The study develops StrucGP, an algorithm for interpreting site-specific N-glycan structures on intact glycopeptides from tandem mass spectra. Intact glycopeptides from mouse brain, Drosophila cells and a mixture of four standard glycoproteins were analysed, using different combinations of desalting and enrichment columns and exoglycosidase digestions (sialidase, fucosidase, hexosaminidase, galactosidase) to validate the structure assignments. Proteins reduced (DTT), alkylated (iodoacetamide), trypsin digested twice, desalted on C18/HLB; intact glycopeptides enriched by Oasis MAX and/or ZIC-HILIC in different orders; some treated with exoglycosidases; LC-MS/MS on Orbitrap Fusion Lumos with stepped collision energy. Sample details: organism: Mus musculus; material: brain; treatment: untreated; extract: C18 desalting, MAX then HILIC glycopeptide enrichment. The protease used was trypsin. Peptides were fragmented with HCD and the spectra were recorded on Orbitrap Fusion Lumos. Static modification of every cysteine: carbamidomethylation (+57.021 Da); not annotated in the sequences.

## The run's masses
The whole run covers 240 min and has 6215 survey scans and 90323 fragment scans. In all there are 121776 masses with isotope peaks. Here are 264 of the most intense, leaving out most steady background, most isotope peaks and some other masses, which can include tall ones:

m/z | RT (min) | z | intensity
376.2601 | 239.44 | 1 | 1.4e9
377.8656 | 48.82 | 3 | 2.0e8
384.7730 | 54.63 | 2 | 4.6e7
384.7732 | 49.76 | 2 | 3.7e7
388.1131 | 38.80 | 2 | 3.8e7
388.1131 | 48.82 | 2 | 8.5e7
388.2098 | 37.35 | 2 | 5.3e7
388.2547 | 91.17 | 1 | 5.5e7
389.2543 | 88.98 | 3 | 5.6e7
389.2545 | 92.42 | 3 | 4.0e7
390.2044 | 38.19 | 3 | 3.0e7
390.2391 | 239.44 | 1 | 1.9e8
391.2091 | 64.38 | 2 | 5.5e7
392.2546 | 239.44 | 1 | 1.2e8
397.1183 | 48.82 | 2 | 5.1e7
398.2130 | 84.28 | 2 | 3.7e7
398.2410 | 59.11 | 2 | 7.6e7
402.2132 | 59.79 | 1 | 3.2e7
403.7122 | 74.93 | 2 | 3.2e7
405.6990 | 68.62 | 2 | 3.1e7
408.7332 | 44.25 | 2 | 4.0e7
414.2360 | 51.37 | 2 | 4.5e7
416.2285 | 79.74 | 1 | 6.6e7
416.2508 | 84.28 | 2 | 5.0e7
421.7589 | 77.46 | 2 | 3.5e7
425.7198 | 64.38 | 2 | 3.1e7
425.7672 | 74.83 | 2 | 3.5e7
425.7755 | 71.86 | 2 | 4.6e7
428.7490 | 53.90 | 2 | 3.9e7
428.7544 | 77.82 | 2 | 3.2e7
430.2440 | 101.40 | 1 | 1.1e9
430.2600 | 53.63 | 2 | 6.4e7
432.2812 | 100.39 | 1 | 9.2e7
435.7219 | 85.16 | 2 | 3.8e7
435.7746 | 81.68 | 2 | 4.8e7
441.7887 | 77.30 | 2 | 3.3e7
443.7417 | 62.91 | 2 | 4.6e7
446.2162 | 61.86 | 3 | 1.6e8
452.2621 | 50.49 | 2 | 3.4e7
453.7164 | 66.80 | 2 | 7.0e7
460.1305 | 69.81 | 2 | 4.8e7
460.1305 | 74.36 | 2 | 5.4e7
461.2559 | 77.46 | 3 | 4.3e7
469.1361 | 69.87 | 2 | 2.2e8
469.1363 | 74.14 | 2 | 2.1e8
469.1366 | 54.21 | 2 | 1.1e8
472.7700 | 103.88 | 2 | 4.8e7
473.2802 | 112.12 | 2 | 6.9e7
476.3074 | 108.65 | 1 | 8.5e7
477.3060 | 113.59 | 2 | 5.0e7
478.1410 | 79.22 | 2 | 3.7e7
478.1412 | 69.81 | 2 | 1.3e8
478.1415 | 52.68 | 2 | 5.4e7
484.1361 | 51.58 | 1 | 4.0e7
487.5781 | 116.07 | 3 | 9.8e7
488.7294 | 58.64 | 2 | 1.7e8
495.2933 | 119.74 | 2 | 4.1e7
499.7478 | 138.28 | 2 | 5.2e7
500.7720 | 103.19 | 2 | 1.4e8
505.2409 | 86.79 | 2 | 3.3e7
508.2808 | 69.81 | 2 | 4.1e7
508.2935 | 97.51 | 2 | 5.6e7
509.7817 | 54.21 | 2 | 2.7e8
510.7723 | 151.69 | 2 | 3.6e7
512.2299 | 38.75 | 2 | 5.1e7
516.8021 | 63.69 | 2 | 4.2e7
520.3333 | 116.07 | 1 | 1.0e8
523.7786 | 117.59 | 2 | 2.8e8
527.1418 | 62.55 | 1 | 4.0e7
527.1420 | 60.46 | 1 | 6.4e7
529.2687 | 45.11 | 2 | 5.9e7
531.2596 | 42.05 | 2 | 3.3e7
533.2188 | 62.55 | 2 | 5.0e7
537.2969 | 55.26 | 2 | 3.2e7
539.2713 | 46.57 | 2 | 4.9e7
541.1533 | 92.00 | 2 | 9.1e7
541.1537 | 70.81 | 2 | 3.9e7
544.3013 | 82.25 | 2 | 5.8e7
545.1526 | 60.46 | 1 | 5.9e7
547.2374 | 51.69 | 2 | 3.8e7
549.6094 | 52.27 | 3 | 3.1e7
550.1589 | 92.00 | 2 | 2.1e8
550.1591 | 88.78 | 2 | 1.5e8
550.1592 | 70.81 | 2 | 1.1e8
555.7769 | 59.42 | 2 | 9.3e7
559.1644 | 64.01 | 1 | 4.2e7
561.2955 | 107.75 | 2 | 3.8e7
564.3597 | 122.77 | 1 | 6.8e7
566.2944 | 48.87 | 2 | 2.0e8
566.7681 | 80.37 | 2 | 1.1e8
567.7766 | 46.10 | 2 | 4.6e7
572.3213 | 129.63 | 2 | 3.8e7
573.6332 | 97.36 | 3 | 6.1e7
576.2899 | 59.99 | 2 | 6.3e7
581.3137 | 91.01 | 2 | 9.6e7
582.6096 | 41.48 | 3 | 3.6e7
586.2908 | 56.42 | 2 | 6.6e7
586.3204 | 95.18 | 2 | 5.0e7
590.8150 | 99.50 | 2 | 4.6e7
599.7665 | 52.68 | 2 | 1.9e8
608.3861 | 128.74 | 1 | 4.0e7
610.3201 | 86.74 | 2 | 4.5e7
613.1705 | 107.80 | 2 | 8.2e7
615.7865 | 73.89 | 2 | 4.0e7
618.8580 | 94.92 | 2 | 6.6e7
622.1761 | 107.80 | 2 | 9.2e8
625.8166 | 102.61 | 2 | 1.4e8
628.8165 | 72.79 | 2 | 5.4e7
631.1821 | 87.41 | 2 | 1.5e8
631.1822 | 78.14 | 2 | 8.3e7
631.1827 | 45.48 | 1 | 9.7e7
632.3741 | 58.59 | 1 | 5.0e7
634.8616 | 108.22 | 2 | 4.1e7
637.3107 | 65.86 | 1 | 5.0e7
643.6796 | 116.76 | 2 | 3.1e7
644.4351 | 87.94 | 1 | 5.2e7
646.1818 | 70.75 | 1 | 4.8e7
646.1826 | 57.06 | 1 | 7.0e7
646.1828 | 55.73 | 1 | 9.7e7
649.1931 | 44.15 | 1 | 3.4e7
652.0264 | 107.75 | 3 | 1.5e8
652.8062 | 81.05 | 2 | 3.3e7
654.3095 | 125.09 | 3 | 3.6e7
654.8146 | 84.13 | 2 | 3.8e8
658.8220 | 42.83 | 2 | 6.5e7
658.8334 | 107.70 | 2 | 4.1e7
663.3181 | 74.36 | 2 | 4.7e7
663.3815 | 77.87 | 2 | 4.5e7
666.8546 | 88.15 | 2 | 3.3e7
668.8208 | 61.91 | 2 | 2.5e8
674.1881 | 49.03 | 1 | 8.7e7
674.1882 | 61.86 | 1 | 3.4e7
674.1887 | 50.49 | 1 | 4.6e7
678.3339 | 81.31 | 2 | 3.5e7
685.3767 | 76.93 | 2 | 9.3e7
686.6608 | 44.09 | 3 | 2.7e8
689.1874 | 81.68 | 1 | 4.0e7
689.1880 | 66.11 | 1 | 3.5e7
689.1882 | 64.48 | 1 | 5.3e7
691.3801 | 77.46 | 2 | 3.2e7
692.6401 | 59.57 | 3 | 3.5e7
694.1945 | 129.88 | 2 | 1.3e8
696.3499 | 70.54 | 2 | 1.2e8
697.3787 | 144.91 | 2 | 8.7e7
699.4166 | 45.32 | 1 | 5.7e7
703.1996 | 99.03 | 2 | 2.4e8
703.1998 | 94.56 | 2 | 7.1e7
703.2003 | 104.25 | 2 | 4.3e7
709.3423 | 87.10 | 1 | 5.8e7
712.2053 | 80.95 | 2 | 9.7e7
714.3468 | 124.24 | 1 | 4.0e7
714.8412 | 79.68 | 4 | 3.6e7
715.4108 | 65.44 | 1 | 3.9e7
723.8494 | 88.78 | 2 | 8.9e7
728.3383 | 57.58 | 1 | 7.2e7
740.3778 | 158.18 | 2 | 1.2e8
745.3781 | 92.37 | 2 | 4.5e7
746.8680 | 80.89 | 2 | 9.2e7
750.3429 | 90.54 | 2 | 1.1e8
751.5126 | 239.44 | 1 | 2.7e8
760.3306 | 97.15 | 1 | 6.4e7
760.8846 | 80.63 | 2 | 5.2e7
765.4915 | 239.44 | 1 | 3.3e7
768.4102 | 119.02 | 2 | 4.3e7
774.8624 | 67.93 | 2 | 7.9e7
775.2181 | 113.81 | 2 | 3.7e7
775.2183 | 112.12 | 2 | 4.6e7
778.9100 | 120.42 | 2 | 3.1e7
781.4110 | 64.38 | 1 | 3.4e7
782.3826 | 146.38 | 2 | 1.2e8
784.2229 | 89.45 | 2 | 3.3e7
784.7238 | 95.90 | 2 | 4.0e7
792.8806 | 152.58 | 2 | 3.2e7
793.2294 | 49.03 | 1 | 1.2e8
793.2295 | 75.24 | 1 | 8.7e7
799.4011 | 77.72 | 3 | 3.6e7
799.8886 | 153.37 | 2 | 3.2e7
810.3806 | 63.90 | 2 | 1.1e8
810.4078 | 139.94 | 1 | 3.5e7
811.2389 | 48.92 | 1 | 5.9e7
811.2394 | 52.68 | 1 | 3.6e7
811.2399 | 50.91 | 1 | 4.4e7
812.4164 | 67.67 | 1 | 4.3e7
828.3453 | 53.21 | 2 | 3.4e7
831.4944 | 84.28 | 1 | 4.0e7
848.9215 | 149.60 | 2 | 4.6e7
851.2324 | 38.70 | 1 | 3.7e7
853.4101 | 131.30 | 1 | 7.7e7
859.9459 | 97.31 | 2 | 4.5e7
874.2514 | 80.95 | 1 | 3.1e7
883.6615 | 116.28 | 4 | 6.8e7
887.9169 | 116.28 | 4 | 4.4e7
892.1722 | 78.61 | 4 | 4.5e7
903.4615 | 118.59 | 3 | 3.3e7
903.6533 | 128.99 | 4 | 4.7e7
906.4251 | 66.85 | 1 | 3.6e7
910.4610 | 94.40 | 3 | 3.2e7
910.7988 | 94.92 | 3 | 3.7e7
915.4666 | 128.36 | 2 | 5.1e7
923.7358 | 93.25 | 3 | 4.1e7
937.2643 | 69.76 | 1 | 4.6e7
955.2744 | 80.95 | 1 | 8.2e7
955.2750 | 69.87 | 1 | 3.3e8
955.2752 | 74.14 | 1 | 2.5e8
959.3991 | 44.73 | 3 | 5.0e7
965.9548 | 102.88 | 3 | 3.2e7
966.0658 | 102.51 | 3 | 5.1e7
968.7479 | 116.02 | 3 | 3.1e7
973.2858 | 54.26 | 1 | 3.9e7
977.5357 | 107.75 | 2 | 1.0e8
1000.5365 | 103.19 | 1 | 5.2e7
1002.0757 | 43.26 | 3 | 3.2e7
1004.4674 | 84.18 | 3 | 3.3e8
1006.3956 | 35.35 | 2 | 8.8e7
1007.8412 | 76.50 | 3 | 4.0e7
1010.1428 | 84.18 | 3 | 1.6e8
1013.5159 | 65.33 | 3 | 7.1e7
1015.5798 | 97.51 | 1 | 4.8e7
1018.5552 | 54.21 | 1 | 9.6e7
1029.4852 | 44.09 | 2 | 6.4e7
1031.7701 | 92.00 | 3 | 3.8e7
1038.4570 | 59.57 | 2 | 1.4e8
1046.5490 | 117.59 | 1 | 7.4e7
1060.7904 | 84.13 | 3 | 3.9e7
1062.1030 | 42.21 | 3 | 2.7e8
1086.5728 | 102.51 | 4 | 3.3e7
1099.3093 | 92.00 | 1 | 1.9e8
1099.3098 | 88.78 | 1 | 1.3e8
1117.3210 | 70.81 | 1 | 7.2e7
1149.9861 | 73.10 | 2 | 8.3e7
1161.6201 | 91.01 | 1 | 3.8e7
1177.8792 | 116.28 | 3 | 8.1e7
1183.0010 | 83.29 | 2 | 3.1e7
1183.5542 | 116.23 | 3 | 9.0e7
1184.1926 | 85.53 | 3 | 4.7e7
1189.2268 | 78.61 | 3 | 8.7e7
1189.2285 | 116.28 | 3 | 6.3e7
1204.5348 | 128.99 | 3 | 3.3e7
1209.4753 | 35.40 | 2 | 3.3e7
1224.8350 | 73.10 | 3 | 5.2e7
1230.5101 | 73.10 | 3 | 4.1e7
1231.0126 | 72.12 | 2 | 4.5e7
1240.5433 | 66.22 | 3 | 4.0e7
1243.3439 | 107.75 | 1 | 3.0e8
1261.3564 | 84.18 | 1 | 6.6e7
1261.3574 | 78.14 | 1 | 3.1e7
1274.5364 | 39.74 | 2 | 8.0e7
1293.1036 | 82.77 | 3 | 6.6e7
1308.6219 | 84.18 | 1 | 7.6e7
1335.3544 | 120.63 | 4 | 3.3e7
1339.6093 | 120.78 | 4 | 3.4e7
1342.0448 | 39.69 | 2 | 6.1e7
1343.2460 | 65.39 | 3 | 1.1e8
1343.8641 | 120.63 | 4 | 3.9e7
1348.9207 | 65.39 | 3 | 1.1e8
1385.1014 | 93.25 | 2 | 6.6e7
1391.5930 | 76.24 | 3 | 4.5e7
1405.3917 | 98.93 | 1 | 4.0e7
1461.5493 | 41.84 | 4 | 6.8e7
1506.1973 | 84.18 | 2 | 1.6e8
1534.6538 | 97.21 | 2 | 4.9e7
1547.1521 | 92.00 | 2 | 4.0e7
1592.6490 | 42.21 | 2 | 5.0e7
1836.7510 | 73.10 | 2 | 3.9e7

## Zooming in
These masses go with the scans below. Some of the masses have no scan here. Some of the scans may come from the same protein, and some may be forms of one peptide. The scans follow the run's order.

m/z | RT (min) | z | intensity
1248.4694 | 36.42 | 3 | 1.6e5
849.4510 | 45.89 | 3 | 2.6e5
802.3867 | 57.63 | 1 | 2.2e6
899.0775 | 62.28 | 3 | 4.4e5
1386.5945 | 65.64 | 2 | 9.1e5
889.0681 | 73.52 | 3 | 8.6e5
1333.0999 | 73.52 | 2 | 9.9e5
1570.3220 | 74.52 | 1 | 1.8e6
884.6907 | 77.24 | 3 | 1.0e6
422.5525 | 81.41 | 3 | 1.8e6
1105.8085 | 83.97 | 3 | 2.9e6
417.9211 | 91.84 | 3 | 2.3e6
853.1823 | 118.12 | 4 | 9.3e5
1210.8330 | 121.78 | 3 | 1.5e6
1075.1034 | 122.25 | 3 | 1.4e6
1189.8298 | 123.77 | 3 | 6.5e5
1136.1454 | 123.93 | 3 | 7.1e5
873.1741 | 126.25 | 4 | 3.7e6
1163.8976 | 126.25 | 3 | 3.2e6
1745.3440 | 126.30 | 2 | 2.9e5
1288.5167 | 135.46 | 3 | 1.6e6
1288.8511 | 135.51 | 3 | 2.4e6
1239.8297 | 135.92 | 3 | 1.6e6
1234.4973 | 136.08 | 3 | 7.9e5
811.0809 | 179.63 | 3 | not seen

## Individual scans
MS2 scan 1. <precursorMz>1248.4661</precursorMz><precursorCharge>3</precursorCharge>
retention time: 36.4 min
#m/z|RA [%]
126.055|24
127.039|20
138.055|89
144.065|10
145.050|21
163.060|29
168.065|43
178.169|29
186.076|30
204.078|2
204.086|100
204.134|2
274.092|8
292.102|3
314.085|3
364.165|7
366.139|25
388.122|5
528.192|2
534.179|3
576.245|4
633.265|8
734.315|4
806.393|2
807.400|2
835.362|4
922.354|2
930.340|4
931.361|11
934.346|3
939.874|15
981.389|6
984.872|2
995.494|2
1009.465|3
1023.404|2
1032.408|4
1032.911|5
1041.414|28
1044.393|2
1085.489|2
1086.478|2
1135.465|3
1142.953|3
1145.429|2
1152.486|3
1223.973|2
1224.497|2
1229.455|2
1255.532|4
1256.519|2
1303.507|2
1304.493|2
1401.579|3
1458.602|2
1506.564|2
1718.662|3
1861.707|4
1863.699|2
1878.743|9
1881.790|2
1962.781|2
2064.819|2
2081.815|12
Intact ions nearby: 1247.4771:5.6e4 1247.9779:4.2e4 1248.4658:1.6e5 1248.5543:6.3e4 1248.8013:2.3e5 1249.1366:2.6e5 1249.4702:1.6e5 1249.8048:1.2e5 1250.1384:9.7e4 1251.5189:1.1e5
Identified fragments: 138.055 is oxonium HexNAc fragment, 144.065 is oxonium HexNAc fragment, 168.065 is oxonium HexNAc-2H2O, 186.076 is oxonium HexNAc-H2O, 204.086 is oxonium HexNAc, 204.134 is y2, 364.165 is y3, 366.139 is oxonium HexHexNAc, 528.192 is oxonium Hex2HexNAc, 576.245 is y5, 633.265 is y6, 734.315 is y7, 835.362 is y8, 930.340 is b7, 939.874 is Y0++, 1041.414 is Y1++, 1044.393 is b8, 1142.953 is Y2++, 1145.429 is b9, 1223.973 is Y3++, 1229.455 is b10-NH3, 1303.507 is b11, 1878.743 is Y0, 2081.815 is Y1
Sequences that fit:
#1 LTCECEHNTTGPDCGK with an N-glycan of about 1865 Da, composition not settled [90%]
Protein: Netrin-G1 (Ntng1, Q8R4G0)

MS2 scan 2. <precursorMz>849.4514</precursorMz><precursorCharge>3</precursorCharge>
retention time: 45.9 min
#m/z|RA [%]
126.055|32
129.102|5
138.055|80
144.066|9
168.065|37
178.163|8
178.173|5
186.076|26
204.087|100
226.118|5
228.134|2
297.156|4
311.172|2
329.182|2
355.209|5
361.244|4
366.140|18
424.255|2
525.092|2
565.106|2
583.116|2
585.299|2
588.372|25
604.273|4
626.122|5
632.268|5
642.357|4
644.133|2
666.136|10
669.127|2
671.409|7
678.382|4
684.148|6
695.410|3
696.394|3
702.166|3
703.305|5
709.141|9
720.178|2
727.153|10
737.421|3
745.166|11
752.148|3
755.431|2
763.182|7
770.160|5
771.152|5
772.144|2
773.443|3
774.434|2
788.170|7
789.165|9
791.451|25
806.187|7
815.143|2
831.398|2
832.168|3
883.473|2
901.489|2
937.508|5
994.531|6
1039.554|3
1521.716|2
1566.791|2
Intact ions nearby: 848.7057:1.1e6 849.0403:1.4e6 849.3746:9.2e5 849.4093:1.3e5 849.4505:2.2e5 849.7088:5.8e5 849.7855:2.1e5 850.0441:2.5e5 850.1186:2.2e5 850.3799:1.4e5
Identified fragments: 129.102 is y1-H2O, 228.134 is b4++, 329.182 is y3-NH3, 642.357 is y6, 1039.554 is y10, 1566.791 is y15
Sequences that fit:
#1 TKPQAPGTAKPSQQSPAQTPAQQAK [60%]
Protein: Protein piccolo (Pclo, Q9QYX7), if the peptide is right

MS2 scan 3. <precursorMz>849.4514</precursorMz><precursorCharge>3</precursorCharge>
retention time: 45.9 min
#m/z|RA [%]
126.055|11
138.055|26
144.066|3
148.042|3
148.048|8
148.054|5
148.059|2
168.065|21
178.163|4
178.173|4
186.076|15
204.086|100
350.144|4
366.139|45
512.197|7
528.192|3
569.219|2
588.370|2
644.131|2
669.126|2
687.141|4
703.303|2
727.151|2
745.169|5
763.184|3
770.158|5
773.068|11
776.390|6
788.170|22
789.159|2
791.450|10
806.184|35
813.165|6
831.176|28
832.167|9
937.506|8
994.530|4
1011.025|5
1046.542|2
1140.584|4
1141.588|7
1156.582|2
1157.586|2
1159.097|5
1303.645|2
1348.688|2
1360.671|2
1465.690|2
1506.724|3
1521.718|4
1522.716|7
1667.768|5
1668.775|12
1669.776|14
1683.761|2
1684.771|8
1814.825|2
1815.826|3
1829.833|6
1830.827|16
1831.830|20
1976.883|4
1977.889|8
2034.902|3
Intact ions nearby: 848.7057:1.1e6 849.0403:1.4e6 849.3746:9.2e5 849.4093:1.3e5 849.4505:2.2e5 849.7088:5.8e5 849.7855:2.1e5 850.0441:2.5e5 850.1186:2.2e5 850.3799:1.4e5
Identified fragments: 773.068 is y23+++, 1011.025 is y20++, 1046.542 is y21++, 1156.582 is b23-NH3++, 1159.097 is y23++
Sequences that fit:
#1 TKPQAPGTAKPSQQSPAQTPAQQAK [60%]
Protein: Protein piccolo (Pclo, Q9QYX7), if the peptide is right

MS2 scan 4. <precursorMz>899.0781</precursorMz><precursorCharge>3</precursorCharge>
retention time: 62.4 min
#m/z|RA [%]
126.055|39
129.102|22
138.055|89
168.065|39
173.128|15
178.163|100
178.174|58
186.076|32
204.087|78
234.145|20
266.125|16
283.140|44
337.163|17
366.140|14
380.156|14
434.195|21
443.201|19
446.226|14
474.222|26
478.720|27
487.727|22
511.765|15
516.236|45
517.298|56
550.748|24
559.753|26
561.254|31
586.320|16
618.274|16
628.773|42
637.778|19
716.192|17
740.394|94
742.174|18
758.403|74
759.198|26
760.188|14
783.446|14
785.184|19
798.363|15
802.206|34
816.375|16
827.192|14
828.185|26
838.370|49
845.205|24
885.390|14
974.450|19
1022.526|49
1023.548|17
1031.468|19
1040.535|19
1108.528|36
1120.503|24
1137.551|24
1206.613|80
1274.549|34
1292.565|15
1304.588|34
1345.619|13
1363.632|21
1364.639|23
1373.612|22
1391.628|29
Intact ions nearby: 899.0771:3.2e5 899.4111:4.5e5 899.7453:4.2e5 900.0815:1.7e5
Identified fragments: 129.102 is y1-H2O, 234.145 is y2, 266.125 is b3, 283.140 is internal PGQ, 337.163 is b4, 443.201 is b10-H2O++, 446.226 is a5, 474.222 is b5, 478.720 is b11-H2O++, 487.727 is b11++, 511.765 is y11-H3PO4++, 516.236 is b12++, 517.298 is y5, 550.748 is b13-H2O++, 559.753 is b13++, 561.254 is b6, 586.320 is y6-H3PO4, 618.274 is b7, 637.778 is b15-H2O++, 740.394 is y8-H3PO4, 798.363 is b9-H2O, 816.375 is b9, 838.370 is y8, 885.390 is b10-H2O, 974.450 is b11, 1022.526 is y11-H3PO4, 1031.468 is b12, 1120.503 is y11, 1206.613 is y13-H3PO4, 1274.549 is b15-H2O, 1292.565 is b15, 1304.588 is y13, 1363.632 is a16, 1364.639 is a16 M+1, 1373.612 is b16-H2O, 1391.628 is b16
Sequences that fit:
#1 GAHAHSGPTSAGSSSVPSPGQPGS[+79.9663]PSVSK [98%]
Protein: Protein piccolo (Pclo, Q9QYX7)

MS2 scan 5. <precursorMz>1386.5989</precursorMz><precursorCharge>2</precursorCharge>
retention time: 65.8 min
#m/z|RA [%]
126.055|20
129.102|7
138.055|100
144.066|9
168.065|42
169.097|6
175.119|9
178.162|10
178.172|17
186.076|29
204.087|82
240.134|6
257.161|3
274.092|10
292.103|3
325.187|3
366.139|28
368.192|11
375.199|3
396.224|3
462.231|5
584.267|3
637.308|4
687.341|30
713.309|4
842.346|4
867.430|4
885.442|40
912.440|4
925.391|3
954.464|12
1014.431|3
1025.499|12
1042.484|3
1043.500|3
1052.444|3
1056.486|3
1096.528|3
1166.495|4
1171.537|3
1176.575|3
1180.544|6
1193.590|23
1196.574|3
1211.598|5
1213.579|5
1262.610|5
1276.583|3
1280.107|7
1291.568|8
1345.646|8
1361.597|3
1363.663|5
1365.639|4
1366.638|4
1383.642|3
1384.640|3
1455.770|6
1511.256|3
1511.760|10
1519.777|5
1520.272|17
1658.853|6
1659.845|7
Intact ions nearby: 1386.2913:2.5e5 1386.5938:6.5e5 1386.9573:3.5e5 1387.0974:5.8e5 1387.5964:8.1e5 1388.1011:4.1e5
Identified fragments: 175.119 is y1, 240.134 is internal PAA, 368.192 is internal PAAQ, 375.199 is y3, 462.231 is y4, 584.267 is internal PAAQSE, 687.341 is y6, 867.430 is y8-H2O, 885.442 is y8, 912.440 is b9, 954.464 is y9-H3PO4, 1025.499 is y10-H3PO4, 1052.444 is y9, 1096.528 is y11-H3PO4, 1193.590 is y12-H3PO4, 1213.579 is b12, 1291.568 is y12, 1383.642 is b14-H3PO4, 1384.640 is b14-H3PO4 M+1
Sequences that fit:
#1 AKPAAQSEEETATS[+79.9663]PAAS[+79.9663]PTPQSAER [65%]
#2 AKPAAQSEEETAT[+79.9663]SPAAS[+79.9663]PTPQSAER [20%]
Positional isomers that this scan does not fully resolve.
Protein: Eukaryotic translation initiation factor 3 subunit B (Eif3b, Q8JZQ9)

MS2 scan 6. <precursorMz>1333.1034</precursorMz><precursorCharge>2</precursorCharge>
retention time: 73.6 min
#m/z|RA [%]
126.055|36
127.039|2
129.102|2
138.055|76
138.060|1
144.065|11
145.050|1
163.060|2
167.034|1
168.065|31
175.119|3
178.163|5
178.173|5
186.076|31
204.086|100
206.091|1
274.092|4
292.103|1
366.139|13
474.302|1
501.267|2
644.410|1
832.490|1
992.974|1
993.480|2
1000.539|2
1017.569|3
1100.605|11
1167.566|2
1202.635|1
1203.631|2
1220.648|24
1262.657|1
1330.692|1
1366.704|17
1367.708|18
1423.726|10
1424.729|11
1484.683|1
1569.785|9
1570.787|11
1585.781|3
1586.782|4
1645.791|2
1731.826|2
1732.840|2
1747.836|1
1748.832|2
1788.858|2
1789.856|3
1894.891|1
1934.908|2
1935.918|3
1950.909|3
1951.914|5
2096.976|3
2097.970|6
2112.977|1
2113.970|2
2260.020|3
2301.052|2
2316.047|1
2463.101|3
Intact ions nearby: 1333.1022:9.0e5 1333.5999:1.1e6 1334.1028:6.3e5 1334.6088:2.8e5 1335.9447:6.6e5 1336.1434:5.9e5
Identified fragments: 138.055 is oxonium HexNAc fragment, 144.065 is oxonium HexNAc fragment, 168.065 is oxonium HexNAc-2H2O, 175.119 is y1, 186.076 is oxonium HexNAc-H2O, 204.086 is oxonium HexNAc, 366.139 is oxonium HexHexNAc, 474.302 is y4, 644.410 is y6, 832.490 is y8, 1017.569 is Y0, 1220.648 is Y1, 1366.704 is Y1+Fuc, 1367.708 is Y1+Fuc M+1, 1423.726 is Y2, 1424.729 is Y2 M+1, 1569.785 is Y2+Fuc, 1570.787 is Y2+Fuc M+1, 1585.781 is Y3, 1586.782 is Y3 M+1, 1747.836 is Y4, 1748.832 is Y4 M+1
Sequences that fit:
#1 ANSTGILSVR with an N-glycan of about 1648 Da, composition not settled [90%]
Protein: Contactin-2 (Cntn2, Q61330)

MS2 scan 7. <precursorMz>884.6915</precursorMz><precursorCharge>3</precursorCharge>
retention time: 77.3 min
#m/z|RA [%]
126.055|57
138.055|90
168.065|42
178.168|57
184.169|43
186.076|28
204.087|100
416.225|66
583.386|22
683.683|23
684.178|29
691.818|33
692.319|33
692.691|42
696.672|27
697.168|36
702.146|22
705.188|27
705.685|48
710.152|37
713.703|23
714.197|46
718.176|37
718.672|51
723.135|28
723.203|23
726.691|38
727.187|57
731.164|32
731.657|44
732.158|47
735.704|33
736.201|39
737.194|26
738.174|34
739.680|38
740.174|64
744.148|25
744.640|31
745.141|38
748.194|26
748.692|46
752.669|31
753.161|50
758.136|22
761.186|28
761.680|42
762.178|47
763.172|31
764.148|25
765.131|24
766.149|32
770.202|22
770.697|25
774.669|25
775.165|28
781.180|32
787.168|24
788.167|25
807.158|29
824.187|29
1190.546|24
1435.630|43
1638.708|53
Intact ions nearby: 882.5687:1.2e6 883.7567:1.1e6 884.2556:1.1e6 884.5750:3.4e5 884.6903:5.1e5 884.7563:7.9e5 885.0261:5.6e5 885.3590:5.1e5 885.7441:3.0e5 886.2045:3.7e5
Identified fragments: none
Sequences that fit: no reliable match

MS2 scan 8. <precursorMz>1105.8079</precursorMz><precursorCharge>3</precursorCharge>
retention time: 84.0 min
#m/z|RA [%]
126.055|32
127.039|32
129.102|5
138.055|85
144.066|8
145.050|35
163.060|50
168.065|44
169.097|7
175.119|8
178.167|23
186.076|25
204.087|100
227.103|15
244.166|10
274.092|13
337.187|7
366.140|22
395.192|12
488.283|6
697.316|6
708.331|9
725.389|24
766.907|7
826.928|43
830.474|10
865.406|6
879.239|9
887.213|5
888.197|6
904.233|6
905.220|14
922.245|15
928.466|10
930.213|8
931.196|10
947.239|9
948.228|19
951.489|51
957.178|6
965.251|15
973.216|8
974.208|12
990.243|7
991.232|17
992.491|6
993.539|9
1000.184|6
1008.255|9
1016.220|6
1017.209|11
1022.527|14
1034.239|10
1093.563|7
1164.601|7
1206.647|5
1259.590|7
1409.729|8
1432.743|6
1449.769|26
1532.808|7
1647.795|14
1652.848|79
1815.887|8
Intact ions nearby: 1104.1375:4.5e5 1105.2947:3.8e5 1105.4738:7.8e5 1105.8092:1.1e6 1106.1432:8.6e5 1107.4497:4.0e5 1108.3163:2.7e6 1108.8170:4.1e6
Identified fragments: 138.055 is oxonium HexNAc fragment, 144.066 is oxonium HexNAc fragment, 168.065 is oxonium HexNAc-2H2O, 175.119 is y1, 186.076 is oxonium HexNAc-H2O, 204.087 is oxonium HexNAc, 227.103 is b2-NH3, 366.140 is oxonium HexHexNAc, 488.283 is y4, 725.389 is Y0++, 826.928 is Y1++, 830.474 is y7, 928.466 is Y2++, 993.539 is y8, 1206.647 is y10, 1449.769 is Y0, 1652.848 is Y1
Sequences that fit:
#1 KDVNYTQIVVDR with an N-glycan of about 1865 Da, composition not settled, taking the precursor as the M+1 isotope peak [90%]
Protein: Semaphorin-4D (Sema4d, O09126)

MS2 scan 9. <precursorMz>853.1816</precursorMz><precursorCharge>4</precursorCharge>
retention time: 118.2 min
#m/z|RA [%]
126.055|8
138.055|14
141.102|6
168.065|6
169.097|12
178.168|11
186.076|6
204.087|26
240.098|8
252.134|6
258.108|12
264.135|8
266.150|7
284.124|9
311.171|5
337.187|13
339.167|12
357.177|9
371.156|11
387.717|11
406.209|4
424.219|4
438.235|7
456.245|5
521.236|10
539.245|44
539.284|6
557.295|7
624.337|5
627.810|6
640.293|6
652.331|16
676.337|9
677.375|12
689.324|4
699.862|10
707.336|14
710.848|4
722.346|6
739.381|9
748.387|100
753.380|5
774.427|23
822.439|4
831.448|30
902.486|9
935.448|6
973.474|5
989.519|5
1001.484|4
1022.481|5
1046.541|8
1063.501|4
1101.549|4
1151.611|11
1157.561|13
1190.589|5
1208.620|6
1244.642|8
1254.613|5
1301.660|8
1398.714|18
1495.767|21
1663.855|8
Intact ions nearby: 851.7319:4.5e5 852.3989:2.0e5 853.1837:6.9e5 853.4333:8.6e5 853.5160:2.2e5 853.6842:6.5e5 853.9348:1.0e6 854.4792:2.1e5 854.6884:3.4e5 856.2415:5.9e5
Identified fragments: 141.102 is internal PA-CO, 169.097 is internal PA, 240.098 is b2-H2O, 252.134 is internal PPG, 258.108 is b2, 266.150 is internal PPA, 284.124 is internal PAD, 337.187 is internal PPAA, 339.167 is b3-H2O, 357.177 is b3, 371.156 is internal PADS, 387.717 is y8++, 406.209 is internal PGPPG, 424.219 is internal PPAAS, 438.235 is b4-H2O, 456.245 is b4, 539.245 is internal PPAASD, 539.284 is b5-H2O, 557.295 is b5, 677.375 is y7, 699.862 is y16++, 739.381 is y17-H2O++, 748.387 is y17++, 774.427 is y8, 822.439 is b8, 831.448 is y9, 902.486 is y10, 989.519 is y11, 1046.541 is y12, 1101.549 is y25++, 1208.620 is b12, 1244.642 is y14, 1301.660 is y15, 1398.714 is y16, 1495.767 is y17, 1663.855 is y19
Sequences that fit:
#1 EQVVTPPAASDIPADSPAPAPPGPTGSAGPPGPPGPR [90%]
Protein: SH3-containing GRB2-like protein 3-interacting protein 1 (Sgip1, Q8VD37)

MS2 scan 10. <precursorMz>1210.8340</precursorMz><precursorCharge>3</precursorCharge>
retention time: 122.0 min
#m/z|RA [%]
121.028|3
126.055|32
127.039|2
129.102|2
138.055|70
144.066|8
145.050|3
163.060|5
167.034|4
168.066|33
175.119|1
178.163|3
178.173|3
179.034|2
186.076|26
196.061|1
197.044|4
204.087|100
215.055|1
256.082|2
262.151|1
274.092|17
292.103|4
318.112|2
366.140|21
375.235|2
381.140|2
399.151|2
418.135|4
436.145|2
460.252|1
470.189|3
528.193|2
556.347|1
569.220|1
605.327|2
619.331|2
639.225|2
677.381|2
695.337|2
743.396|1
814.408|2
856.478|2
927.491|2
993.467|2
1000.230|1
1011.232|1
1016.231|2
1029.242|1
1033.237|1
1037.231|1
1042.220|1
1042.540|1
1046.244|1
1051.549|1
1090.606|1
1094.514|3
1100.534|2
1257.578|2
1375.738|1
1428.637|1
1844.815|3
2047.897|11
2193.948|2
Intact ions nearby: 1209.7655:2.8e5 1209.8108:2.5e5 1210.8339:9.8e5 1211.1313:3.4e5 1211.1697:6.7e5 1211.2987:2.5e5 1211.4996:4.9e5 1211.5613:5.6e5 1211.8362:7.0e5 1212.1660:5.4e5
Identified fragments: 138.055 is oxonium HexNAc fragment, 144.066 is oxonium HexNAc fragment, 168.066 is oxonium HexNAc-2H2O, 175.119 is y1, 186.076 is oxonium HexNAc-H2O, 204.087 is oxonium HexNAc, 262.151 is y2, 318.112 is b3, 366.140 is oxonium HexHexNAc, 375.235 is y3, 528.193 is oxonium Hex2HexNAc, 605.327 is y5, 993.467 is y8, 1094.514 is y9, 1257.578 is y10, 1428.637 is y12, 1844.815 is Y0, 2047.897 is Y1
Sequences that fit:
#1 DAMVGNYTCEVTELSR, glycosylated (about 1785 Da of glycan, composition uncertain), taking the precursor as the M+1 isotope peak [90%]
Protein: Leukocyte surface antigen CD47 (Cd47, Q61735)

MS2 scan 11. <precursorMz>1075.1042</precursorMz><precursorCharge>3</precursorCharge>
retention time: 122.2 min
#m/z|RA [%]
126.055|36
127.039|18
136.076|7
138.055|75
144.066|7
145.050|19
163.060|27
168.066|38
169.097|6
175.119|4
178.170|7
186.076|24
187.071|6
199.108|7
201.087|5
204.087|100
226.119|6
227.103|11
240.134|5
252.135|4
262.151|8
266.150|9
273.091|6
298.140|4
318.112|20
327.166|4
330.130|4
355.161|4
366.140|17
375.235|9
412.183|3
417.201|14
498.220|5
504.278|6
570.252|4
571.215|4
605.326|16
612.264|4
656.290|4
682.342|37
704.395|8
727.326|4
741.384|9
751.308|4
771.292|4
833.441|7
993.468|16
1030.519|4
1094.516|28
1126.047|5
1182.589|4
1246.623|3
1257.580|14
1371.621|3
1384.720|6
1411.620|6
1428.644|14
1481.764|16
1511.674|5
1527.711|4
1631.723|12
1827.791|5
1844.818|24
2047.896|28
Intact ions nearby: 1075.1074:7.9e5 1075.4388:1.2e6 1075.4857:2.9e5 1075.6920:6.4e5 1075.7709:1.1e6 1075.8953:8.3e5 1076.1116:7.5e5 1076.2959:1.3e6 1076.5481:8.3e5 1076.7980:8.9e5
Identified fragments: 136.076 is imm Y, 138.055 is oxonium HexNAc fragment, 144.066 is oxonium HexNAc fragment, 168.066 is oxonium HexNAc-2H2O, 175.119 is y1, 186.076 is oxonium HexNAc-H2O, 187.071 is b2, 204.087 is oxonium HexNAc, 262.151 is y2, 318.112 is b3, 366.140 is oxonium HexHexNAc, 375.235 is y3, 504.278 is y4, 571.215 is b6-NH3, 605.326 is y5, 704.395 is y6, 751.308 is b7, 833.441 is y7, 993.468 is y8, 1094.516 is y9, 1257.580 is y10, 1371.621 is y11, 1411.620 is y12-NH3, 1428.644 is y12, 1527.711 is y13, 1844.818 is Y0, 2047.896 is Y1
Sequences that fit:
#1 DAMVGN[+1378.4757]YTCEVTELSR [90%]
Protein: Leukocyte surface antigen CD47 (Cd47, Q61735)

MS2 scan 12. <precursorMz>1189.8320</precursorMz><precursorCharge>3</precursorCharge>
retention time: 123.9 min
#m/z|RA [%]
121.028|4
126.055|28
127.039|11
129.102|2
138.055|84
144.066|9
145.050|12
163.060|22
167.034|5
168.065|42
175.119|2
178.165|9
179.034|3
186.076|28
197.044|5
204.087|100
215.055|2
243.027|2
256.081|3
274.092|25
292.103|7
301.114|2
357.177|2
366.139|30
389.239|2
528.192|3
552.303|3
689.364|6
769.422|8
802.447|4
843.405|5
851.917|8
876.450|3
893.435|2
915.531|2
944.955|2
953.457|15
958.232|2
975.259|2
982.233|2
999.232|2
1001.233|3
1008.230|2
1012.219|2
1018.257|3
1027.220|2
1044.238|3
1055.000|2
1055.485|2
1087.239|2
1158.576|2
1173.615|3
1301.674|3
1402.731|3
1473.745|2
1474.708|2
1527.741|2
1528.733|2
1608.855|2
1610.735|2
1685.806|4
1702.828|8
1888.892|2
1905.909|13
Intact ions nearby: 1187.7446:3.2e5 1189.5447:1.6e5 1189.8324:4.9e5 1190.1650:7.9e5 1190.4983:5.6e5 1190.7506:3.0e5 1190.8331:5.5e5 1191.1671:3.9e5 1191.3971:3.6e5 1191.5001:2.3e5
Identified fragments: 129.102 is y1-H2O, 138.055 is oxonium HexNAc fragment, 144.066 is oxonium HexNAc fragment, 168.065 is oxonium HexNAc-2H2O, 186.076 is oxonium HexNAc-H2O, 204.087 is oxonium HexNAc, 301.114 is b3, 366.139 is oxonium HexHexNAc, 389.239 is y3, 528.192 is oxonium Hex2HexNAc, 552.303 is y4, 689.364 is y5, 802.447 is y6, 851.917 is Y0++, 915.531 is y7, 953.457 is Y1++, 1055.000 is Y2++, 1173.615 is y9, 1301.674 is y10, 1402.731 is y11, 1702.828 is Y0, 1905.909 is Y1
Sequences that fit:
#1 DNATQEEILHYLEK plus an N-glycan near 1865 Da; its composition is open [90%]
Protein: Prosaposin (Psap, Q61207)

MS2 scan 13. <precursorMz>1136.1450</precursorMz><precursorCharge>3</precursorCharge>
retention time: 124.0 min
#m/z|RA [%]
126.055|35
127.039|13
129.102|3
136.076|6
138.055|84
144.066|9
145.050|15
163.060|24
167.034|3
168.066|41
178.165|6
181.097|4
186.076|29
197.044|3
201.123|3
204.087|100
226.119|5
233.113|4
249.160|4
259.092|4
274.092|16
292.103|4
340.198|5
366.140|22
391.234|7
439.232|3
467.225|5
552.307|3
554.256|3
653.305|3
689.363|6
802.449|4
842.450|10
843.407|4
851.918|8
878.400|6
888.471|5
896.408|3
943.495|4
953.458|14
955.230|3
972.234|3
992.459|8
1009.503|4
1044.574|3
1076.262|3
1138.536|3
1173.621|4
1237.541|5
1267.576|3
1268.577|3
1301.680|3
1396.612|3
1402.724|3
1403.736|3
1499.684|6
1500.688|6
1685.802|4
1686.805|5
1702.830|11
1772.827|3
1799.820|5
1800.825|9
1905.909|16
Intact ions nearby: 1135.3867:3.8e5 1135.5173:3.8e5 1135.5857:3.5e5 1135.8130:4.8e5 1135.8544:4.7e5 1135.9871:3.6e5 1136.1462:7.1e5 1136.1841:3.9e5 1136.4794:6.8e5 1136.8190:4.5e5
Identified fragments: 129.102 is y1-H2O, 136.076 is imm Y, 138.055 is oxonium HexNAc fragment, 144.066 is oxonium HexNAc fragment, 168.066 is oxonium HexNAc-2H2O, 186.076 is oxonium HexNAc-H2O, 204.087 is oxonium HexNAc, 259.092 is internal EE, 366.140 is oxonium HexHexNAc, 552.307 is y4, 689.363 is y5, 802.449 is y6, 851.918 is Y0++, 953.458 is Y1++, 1044.574 is y8, 1173.621 is y9, 1301.680 is y10, 1402.724 is y11, 1403.736 is y11 M+1, 1702.830 is Y0, 1905.909 is Y1
Sequences that fit:
#1 DNATQEEILHYLEK, glycosylated (about 1703 Da of glycan, composition uncertain), taking the precursor as the M+1 isotope peak [90%]
Protein: Prosaposin (Psap, Q61207)

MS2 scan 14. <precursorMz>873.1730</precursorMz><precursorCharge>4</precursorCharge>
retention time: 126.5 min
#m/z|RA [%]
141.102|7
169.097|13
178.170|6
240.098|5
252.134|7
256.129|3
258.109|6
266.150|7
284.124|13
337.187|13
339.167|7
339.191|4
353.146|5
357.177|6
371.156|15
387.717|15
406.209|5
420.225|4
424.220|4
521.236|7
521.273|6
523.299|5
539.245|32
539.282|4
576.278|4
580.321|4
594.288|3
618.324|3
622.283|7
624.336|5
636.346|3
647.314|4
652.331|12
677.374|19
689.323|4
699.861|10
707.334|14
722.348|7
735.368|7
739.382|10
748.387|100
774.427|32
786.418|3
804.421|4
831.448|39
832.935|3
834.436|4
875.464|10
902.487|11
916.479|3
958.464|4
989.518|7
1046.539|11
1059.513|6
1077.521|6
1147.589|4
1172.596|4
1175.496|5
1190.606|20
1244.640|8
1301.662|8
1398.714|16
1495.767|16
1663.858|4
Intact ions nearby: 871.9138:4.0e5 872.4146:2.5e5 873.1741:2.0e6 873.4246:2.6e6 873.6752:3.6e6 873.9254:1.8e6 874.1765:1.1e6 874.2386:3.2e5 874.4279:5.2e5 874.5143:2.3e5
Compared with scan 9, the neutral mass is about 79.97 Da heavier. The peaks in common include scan 9's y12, y14, y15, y16, y16++, y17, y17++ and y19.
Identified fragments: 141.102 is internal PA-CO, 169.097 is internal PA, 240.098 is b2-H2O, 252.134 is internal PPG, 256.129 is internal SPA, 258.109 is b2, 266.150 is internal PPA, 284.124 is internal PAD, 337.187 is internal PPAA, 339.167 is b3-H2O, 339.191 is y7++, 357.177 is b3, 371.156 is internal PADS, 387.717 is y8++, 406.209 is internal PGPPG, 420.225 is internal PAPPG, 424.220 is internal PPAAS, 523.299 is y5, 539.245 is internal PPAASD, 539.282 is b5-H3PO4, 580.321 is y6, 677.374 is y7, 699.861 is y16++, 739.382 is y17-H2O++, 748.387 is y17++, 774.427 is y8, 804.421 is b8-H3PO4, 831.448 is y9, 875.464 is b9-H3PO4, 902.487 is y10, 916.479 is y21++, 989.518 is y11, 1046.539 is y12, 1077.521 is b11-H3PO4, 1147.589 is y13, 1175.496 is b11, 1190.606 is b12-H3PO4, 1244.640 is y14, 1301.662 is y15, 1398.714 is y16, 1495.767 is y17, 1663.858 is y19
Sequences that fit:
#1 EQVVT[+79.9663]PPAASDIPADSPAPAPPGPTGSAGPPGPPGPR [85%]
#2 EQVVTPPAAS[+79.9663]DIPADSPAPAPPGPTGSAGPPGPPGPR [5%]
Positional isomers that this scan does not fully resolve.
Protein: SH3-containing GRB2-like protein 3-interacting protein 1 (Sgip1, Q8VD37)

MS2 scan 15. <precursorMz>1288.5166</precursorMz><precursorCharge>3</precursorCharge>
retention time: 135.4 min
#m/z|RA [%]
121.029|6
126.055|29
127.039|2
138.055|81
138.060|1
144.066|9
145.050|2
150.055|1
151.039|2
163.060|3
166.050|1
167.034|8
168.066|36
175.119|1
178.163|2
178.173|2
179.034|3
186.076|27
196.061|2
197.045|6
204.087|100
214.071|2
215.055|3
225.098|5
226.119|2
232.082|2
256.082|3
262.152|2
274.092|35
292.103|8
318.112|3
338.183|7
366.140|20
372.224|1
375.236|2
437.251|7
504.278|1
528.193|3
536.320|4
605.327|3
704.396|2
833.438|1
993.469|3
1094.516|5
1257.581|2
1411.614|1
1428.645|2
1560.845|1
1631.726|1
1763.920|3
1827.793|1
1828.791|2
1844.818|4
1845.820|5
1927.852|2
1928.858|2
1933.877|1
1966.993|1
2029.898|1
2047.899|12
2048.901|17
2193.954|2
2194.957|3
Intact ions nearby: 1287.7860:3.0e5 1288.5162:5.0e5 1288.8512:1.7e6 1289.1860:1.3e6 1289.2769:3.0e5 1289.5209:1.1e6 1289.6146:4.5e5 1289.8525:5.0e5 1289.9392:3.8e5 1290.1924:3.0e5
Identified fragments: 138.055 is oxonium HexNAc fragment, 144.066 is oxonium HexNAc fragment, 168.066 is oxonium HexNAc-2H2O, 175.119 is y1, 186.076 is oxonium HexNAc-H2O, 204.087 is oxonium HexNAc, 262.152 is y2, 274.092 is oxonium NeuAc-H2O, 292.103 is oxonium NeuAc, 318.112 is b3, 366.140 is oxonium HexHexNAc, 375.236 is y3, 504.278 is y4, 528.193 is oxonium Hex2HexNAc, 605.327 is y5, 704.396 is y6, 833.438 is y7, 993.469 is y8, 1094.516 is y9, 1257.581 is y10, 1411.614 is y12-NH3, 1428.645 is y12, 1844.818 is Y0, 1845.820 is Y0 M+1, 2047.899 is Y1, 2048.901 is Y1 M+1, 2193.954 is Y1+Fuc, 2194.957 is Y1+Fuc M+1
Sequences that fit:
#1 DAMVGN[+2018.7084]YTCEVTELSR [90%]
Protein: Leukocyte surface antigen CD47 (Cd47, Q61735)

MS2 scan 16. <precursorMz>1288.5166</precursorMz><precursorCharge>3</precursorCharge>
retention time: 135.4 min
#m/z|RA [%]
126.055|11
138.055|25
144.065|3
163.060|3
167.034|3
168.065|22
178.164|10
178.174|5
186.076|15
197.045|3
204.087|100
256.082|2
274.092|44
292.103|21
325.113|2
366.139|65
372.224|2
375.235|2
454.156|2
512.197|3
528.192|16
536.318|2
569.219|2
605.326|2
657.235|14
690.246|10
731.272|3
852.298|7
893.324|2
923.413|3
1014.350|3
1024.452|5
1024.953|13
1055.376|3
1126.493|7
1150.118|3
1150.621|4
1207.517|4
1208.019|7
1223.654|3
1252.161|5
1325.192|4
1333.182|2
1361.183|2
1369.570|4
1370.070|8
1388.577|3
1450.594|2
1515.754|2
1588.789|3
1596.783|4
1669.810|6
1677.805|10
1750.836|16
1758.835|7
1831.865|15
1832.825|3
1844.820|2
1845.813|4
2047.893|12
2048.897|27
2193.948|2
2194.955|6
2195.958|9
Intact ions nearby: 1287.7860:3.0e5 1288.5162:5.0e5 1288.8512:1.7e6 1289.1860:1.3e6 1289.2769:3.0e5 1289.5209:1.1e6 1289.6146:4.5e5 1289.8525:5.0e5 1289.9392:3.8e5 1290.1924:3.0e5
Identified fragments: none
Sequences that fit: no confident match

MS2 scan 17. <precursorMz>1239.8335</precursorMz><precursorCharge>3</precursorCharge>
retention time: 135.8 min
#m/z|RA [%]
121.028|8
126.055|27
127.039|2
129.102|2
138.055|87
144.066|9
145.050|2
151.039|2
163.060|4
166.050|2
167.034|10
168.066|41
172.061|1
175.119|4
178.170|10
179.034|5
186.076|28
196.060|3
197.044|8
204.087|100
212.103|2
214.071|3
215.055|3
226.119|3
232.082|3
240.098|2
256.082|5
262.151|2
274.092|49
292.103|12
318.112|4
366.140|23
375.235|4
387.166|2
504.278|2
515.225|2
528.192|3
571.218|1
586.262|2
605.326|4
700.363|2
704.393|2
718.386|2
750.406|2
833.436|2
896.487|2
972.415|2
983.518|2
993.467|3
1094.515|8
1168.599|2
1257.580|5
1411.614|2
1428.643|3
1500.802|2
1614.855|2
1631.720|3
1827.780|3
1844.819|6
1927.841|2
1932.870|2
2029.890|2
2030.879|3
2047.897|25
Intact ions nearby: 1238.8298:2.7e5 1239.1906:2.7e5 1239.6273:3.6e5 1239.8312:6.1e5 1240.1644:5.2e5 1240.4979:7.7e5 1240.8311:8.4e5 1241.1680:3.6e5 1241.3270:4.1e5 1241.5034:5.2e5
Identified fragments: 138.055 is oxonium HexNAc fragment, 144.066 is oxonium HexNAc fragment, 168.066 is oxonium HexNAc-2H2O, 175.119 is y1, 186.076 is oxonium HexNAc-H2O, 204.087 is oxonium HexNAc, 262.151 is y2, 274.092 is oxonium NeuAc-H2O, 292.103 is oxonium NeuAc, 318.112 is b3, 366.140 is oxonium HexHexNAc, 375.235 is y3, 504.278 is y4, 528.192 is oxonium Hex2HexNAc, 571.218 is b6-NH3, 605.326 is y5, 704.393 is y6, 833.436 is y7, 993.467 is y8, 1094.515 is y9, 1257.580 is y10, 1411.614 is y12-NH3, 1428.643 is y12, 1844.819 is Y0, 2047.897 is Y1
Sequences that fit:
#1 DAMVGN[+1872.6505]YTCEVTELSR [90%]
Protein: Leukocyte surface antigen CD47 (Cd47, Q61735)

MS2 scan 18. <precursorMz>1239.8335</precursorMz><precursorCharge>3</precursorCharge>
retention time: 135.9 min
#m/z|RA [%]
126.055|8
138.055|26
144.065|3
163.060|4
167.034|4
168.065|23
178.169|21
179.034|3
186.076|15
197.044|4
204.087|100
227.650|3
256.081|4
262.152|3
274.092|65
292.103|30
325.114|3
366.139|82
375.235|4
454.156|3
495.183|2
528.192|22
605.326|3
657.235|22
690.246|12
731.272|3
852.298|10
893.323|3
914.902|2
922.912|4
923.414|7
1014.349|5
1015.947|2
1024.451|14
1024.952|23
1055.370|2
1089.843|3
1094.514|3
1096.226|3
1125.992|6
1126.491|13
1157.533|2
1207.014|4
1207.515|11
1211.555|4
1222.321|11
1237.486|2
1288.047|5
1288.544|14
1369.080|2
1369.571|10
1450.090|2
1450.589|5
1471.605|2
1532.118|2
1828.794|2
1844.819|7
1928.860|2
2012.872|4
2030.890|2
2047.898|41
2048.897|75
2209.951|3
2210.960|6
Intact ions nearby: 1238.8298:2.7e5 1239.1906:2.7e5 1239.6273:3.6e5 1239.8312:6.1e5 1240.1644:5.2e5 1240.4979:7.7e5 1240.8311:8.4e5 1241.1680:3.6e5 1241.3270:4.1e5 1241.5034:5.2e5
Identified fragments: 138.055 is oxonium HexNAc fragment, 144.065 is oxonium HexNAc fragment, 168.065 is oxonium HexNAc-2H2O, 186.076 is oxonium HexNAc-H2O, 204.087 is oxonium HexNAc, 262.152 is y2, 274.092 is oxonium NeuAc-H2O, 292.103 is oxonium NeuAc, 366.139 is oxonium HexHexNAc, 375.235 is y3, 528.192 is oxonium Hex2HexNAc, 605.326 is y5, 657.235 is oxonium HexHexNAcNeuAc, 922.912 is Y0++, 923.414 is Y0++ M+1, 1024.451 is Y1++, 1024.952 is Y1++ M+1, 1094.514 is y9, 1125.992 is Y2++, 1126.491 is Y2++ M+1, 1207.014 is Y3++, 1207.515 is Y3++ M+1, 1288.047 is Y4++, 1288.544 is Y4++ M+1, 1369.080 is Y5++, 1844.819 is Y0, 2047.898 is Y1, 2048.897 is Y1 M+1
Sequences that fit:
#1 DAMVGNYTCEVTELSR with an N-glycan of about 1873 Da, composition not settled [90%]
Protein: Leukocyte surface antigen CD47 (Cd47, Q61735)

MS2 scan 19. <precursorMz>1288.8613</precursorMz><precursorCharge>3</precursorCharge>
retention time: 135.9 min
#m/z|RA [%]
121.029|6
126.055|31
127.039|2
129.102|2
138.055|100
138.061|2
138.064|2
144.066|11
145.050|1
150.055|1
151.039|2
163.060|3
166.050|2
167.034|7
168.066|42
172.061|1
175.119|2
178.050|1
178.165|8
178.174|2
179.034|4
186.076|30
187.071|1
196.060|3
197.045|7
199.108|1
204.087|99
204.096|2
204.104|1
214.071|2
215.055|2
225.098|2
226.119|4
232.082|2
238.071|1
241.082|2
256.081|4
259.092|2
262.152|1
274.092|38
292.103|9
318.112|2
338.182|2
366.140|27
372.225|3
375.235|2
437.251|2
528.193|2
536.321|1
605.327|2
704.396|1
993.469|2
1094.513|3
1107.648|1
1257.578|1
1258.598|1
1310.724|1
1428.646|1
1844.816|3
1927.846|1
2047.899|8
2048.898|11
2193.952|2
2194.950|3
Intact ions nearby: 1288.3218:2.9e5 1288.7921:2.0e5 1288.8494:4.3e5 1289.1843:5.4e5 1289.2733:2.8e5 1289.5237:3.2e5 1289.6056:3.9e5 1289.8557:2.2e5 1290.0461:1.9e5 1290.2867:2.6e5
Identified fragments: 138.055 is oxonium HexNAc fragment, 144.066 is oxonium HexNAc fragment, 168.066 is oxonium HexNAc-2H2O, 175.119 is y1, 186.076 is oxonium HexNAc-H2O, 187.071 is b2, 204.087 is oxonium HexNAc, 262.152 is y2, 318.112 is b3, 366.140 is oxonium HexHexNAc, 375.235 is y3, 528.193 is oxonium Hex2HexNAc, 605.327 is y5, 704.396 is y6, 993.469 is y8, 1094.513 is y9, 1257.578 is y10, 1428.646 is y12, 1844.816 is Y0, 2047.899 is Y1, 2048.898 is Y1 M+1, 2193.952 is Y1+Fuc, 2194.950 is Y1+Fuc M+1
Sequences that fit:
#1 DAMVGNYTCEVTELSR carrying about 2020 Da of N-glycan of unsettled composition [90%]
Protein: Leukocyte surface antigen CD47 (Cd47, Q61735)

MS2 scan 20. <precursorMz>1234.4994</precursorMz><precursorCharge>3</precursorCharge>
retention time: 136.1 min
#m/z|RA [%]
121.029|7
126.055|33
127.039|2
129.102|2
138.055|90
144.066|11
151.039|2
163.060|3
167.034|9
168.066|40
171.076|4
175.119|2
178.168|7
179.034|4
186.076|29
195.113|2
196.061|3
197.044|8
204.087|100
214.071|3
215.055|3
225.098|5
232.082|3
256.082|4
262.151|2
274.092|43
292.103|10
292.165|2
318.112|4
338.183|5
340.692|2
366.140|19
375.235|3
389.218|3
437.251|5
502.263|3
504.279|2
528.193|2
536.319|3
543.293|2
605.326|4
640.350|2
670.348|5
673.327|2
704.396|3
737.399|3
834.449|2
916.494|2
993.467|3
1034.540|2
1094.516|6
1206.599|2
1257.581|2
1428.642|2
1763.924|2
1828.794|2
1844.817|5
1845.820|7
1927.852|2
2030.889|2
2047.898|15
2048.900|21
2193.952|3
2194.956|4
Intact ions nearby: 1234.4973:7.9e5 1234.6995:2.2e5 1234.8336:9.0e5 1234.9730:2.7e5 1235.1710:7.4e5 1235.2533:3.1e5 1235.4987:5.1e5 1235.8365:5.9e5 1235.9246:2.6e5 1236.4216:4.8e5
Identified fragments: 138.055 is oxonium HexNAc fragment, 144.066 is oxonium HexNAc fragment, 168.066 is oxonium HexNAc-2H2O, 175.119 is y1, 186.076 is oxonium HexNAc-H2O, 204.087 is oxonium HexNAc, 262.151 is y2, 274.092 is oxonium NeuAc-H2O, 292.103 is oxonium NeuAc, 318.112 is b3, 366.140 is oxonium HexHexNAc, 375.235 is y3, 504.279 is y4, 528.193 is oxonium Hex2HexNAc, 605.326 is y5, 704.396 is y6, 993.467 is y8, 1094.516 is y9, 1257.581 is y10, 1428.642 is y12, 1844.817 is Y0, 1845.820 is Y0 M+1, 2047.898 is Y1, 2048.900 is Y1 M+1, 2193.952 is Y1+Fuc, 2194.956 is Y1+Fuc M+1
Sequences that fit:
#1 DAMVGN[+1856.6556]YTCEVTELSR [90%]
Protein: Leukocyte surface antigen CD47 (Cd47, Q61735)

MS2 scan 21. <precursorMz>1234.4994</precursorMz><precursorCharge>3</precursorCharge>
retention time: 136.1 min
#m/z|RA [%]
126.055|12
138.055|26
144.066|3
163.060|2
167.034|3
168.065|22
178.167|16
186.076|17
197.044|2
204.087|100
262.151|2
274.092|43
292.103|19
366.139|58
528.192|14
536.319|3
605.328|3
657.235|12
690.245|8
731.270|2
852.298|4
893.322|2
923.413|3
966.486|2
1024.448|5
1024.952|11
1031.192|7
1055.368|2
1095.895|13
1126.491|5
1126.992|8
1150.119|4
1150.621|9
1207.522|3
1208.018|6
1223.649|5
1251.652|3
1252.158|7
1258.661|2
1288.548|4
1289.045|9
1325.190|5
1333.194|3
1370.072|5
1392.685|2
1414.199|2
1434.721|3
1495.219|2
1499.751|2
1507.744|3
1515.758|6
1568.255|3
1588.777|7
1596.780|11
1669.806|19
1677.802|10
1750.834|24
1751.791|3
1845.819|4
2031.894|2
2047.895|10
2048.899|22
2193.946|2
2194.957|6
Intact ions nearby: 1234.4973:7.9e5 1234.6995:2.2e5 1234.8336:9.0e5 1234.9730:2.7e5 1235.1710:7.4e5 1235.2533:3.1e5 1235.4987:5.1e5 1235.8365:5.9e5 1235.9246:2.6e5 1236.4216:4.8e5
Identified fragments: none
Sequences that fit: no reliable match

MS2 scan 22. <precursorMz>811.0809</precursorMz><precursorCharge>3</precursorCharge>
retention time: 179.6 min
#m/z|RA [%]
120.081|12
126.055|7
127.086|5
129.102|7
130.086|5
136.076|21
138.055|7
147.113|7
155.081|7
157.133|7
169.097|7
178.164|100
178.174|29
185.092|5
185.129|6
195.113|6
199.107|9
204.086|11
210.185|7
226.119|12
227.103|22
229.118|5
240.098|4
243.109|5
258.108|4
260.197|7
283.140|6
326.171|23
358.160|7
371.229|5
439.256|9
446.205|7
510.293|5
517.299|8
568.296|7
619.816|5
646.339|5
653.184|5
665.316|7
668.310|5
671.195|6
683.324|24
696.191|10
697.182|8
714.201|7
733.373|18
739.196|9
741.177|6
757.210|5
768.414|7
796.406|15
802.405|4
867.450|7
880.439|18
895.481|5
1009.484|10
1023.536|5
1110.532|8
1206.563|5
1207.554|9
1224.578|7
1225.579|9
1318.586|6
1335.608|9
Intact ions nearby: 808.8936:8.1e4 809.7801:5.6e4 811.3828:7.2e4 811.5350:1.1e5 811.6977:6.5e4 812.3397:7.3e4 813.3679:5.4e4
Identified fragments: 120.081 is imm F, 129.102 is y1-H2O, 130.086 is y1-NH3, 147.113 is y1, 157.133 is a2, 185.129 is b2, 260.197 is y2, 326.171 is internal PEV, 358.160 is internal LED, 371.229 is y3-H2O, 439.256 is internal PEVL, 510.293 is b5, 517.299 is y4, 568.296 is internal PEVLE, 646.339 is y5, 668.310 is y11-NH3++, 683.324 is internal PEVLED, 733.373 is y6, 867.450 is b8, 880.439 is y7, 1009.484 is y8, 1110.532 is y9, 1206.563 is y10-H2O, 1207.554 is y10-NH3, 1224.578 is y10, 1225.579 is y10 M+1, 1335.608 is y11-NH3
Sequences that fit:
#1 LAPEVLEDLVQNTEFSEQELK [99%]
Protein: Hippocalcin-like protein 4 (Hpcal4, Q8BGZ1)

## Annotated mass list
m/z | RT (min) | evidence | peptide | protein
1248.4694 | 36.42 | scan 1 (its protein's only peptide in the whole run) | LTCECEHNTTGPDCGK with an N-glycan of about 1865 Da, composition not settled | Ntng1 (rests on one peptide)
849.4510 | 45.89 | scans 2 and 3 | TKPQAPGTAKPSQQSPAQTPAQQAK (uncertain) | Pclo, if the peptide is right
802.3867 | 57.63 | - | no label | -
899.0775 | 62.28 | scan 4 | GAHAHSGPTSAGSSSVPSPGQPGS[+79.9663]PSVSK | Pclo
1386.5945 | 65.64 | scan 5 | AKPAAQSEEETATS[+79.9663]PAAS[+79.9663]PTPQSAER (site uncertain) | Eif3b
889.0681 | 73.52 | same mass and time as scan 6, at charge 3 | ANSTGILSVR carrying about 1648 Da of N-glycan of unsettled composition | Cntn2
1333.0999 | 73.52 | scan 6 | ANSTGILSVR with an N-glycan of about 1648 Da, composition not settled | Cntn2
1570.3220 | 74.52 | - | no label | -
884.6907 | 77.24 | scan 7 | no label | -
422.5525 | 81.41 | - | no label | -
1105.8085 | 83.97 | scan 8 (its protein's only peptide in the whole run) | KDVNYTQIVVDR with an N-glycan of about 1865 Da, composition not settled, taking the precursor as the M+1 isotope peak | Sema4d (rests on one peptide)
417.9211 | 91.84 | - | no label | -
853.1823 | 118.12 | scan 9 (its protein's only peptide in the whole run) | EQVVTPPAASDIPADSPAPAPPGPTGSAGPPGPPGPR | Sgip1 (rests on one peptide)
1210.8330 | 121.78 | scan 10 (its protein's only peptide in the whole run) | DAMVGNYTCEVTELSR with an N-glycan of about 1785 Da, composition not settled, taking the precursor as the M+1 isotope peak | Cd47 (rests on one peptide)
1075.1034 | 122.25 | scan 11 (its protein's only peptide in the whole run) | DAMVGN[+1378.4757]YTCEVTELSR | Cd47 (rests on one peptide)
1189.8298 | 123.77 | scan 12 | DNATQEEILHYLEK with an N-glycan of about 1865 Da, composition not settled | Psap
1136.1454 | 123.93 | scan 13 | DNATQEEILHYLEK plus an N-glycan near 1703 Da; its composition is open, taking the precursor as the M+1 isotope peak | Psap
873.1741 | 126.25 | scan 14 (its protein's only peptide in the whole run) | EQVVT[+79.9663]PPAASDIPADSPAPAPPGPTGSAGPPGPPGPR (site uncertain) | Sgip1 (rests on one peptide)
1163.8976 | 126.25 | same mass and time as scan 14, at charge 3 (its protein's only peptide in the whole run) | EQVVT[+79.9663]PPAASDIPADSPAPAPPGPTGSAGPPGPPGPR (site uncertain) | Sgip1 (rests on one peptide)
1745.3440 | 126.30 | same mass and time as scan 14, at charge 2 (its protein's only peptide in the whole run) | EQVVT[+79.9663]PPAASDIPADSPAPAPPGPTGSAGPPGPPGPR (site uncertain) | Sgip1 (rests on one peptide)
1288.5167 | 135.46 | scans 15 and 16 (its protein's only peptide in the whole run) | DAMVGN[+2018.7084]YTCEVTELSR | Cd47 (rests on one peptide)
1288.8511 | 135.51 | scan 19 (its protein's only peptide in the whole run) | DAMVGNYTCEVTELSR carrying about 2020 Da of N-glycan of unsettled composition | Cd47 (rests on one peptide)
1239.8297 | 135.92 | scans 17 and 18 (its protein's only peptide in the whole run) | DAMVGN[+1872.6505]YTCEVTELSR | Cd47 (rests on one peptide)
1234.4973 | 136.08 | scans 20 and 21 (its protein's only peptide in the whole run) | DAMVGN[+1856.6556]YTCEVTELSR | Cd47 (rests on one peptide)
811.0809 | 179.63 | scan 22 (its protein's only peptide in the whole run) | LAPEVLEDLVQNTEFSEQELK | Hpcal4 (rests on one peptide)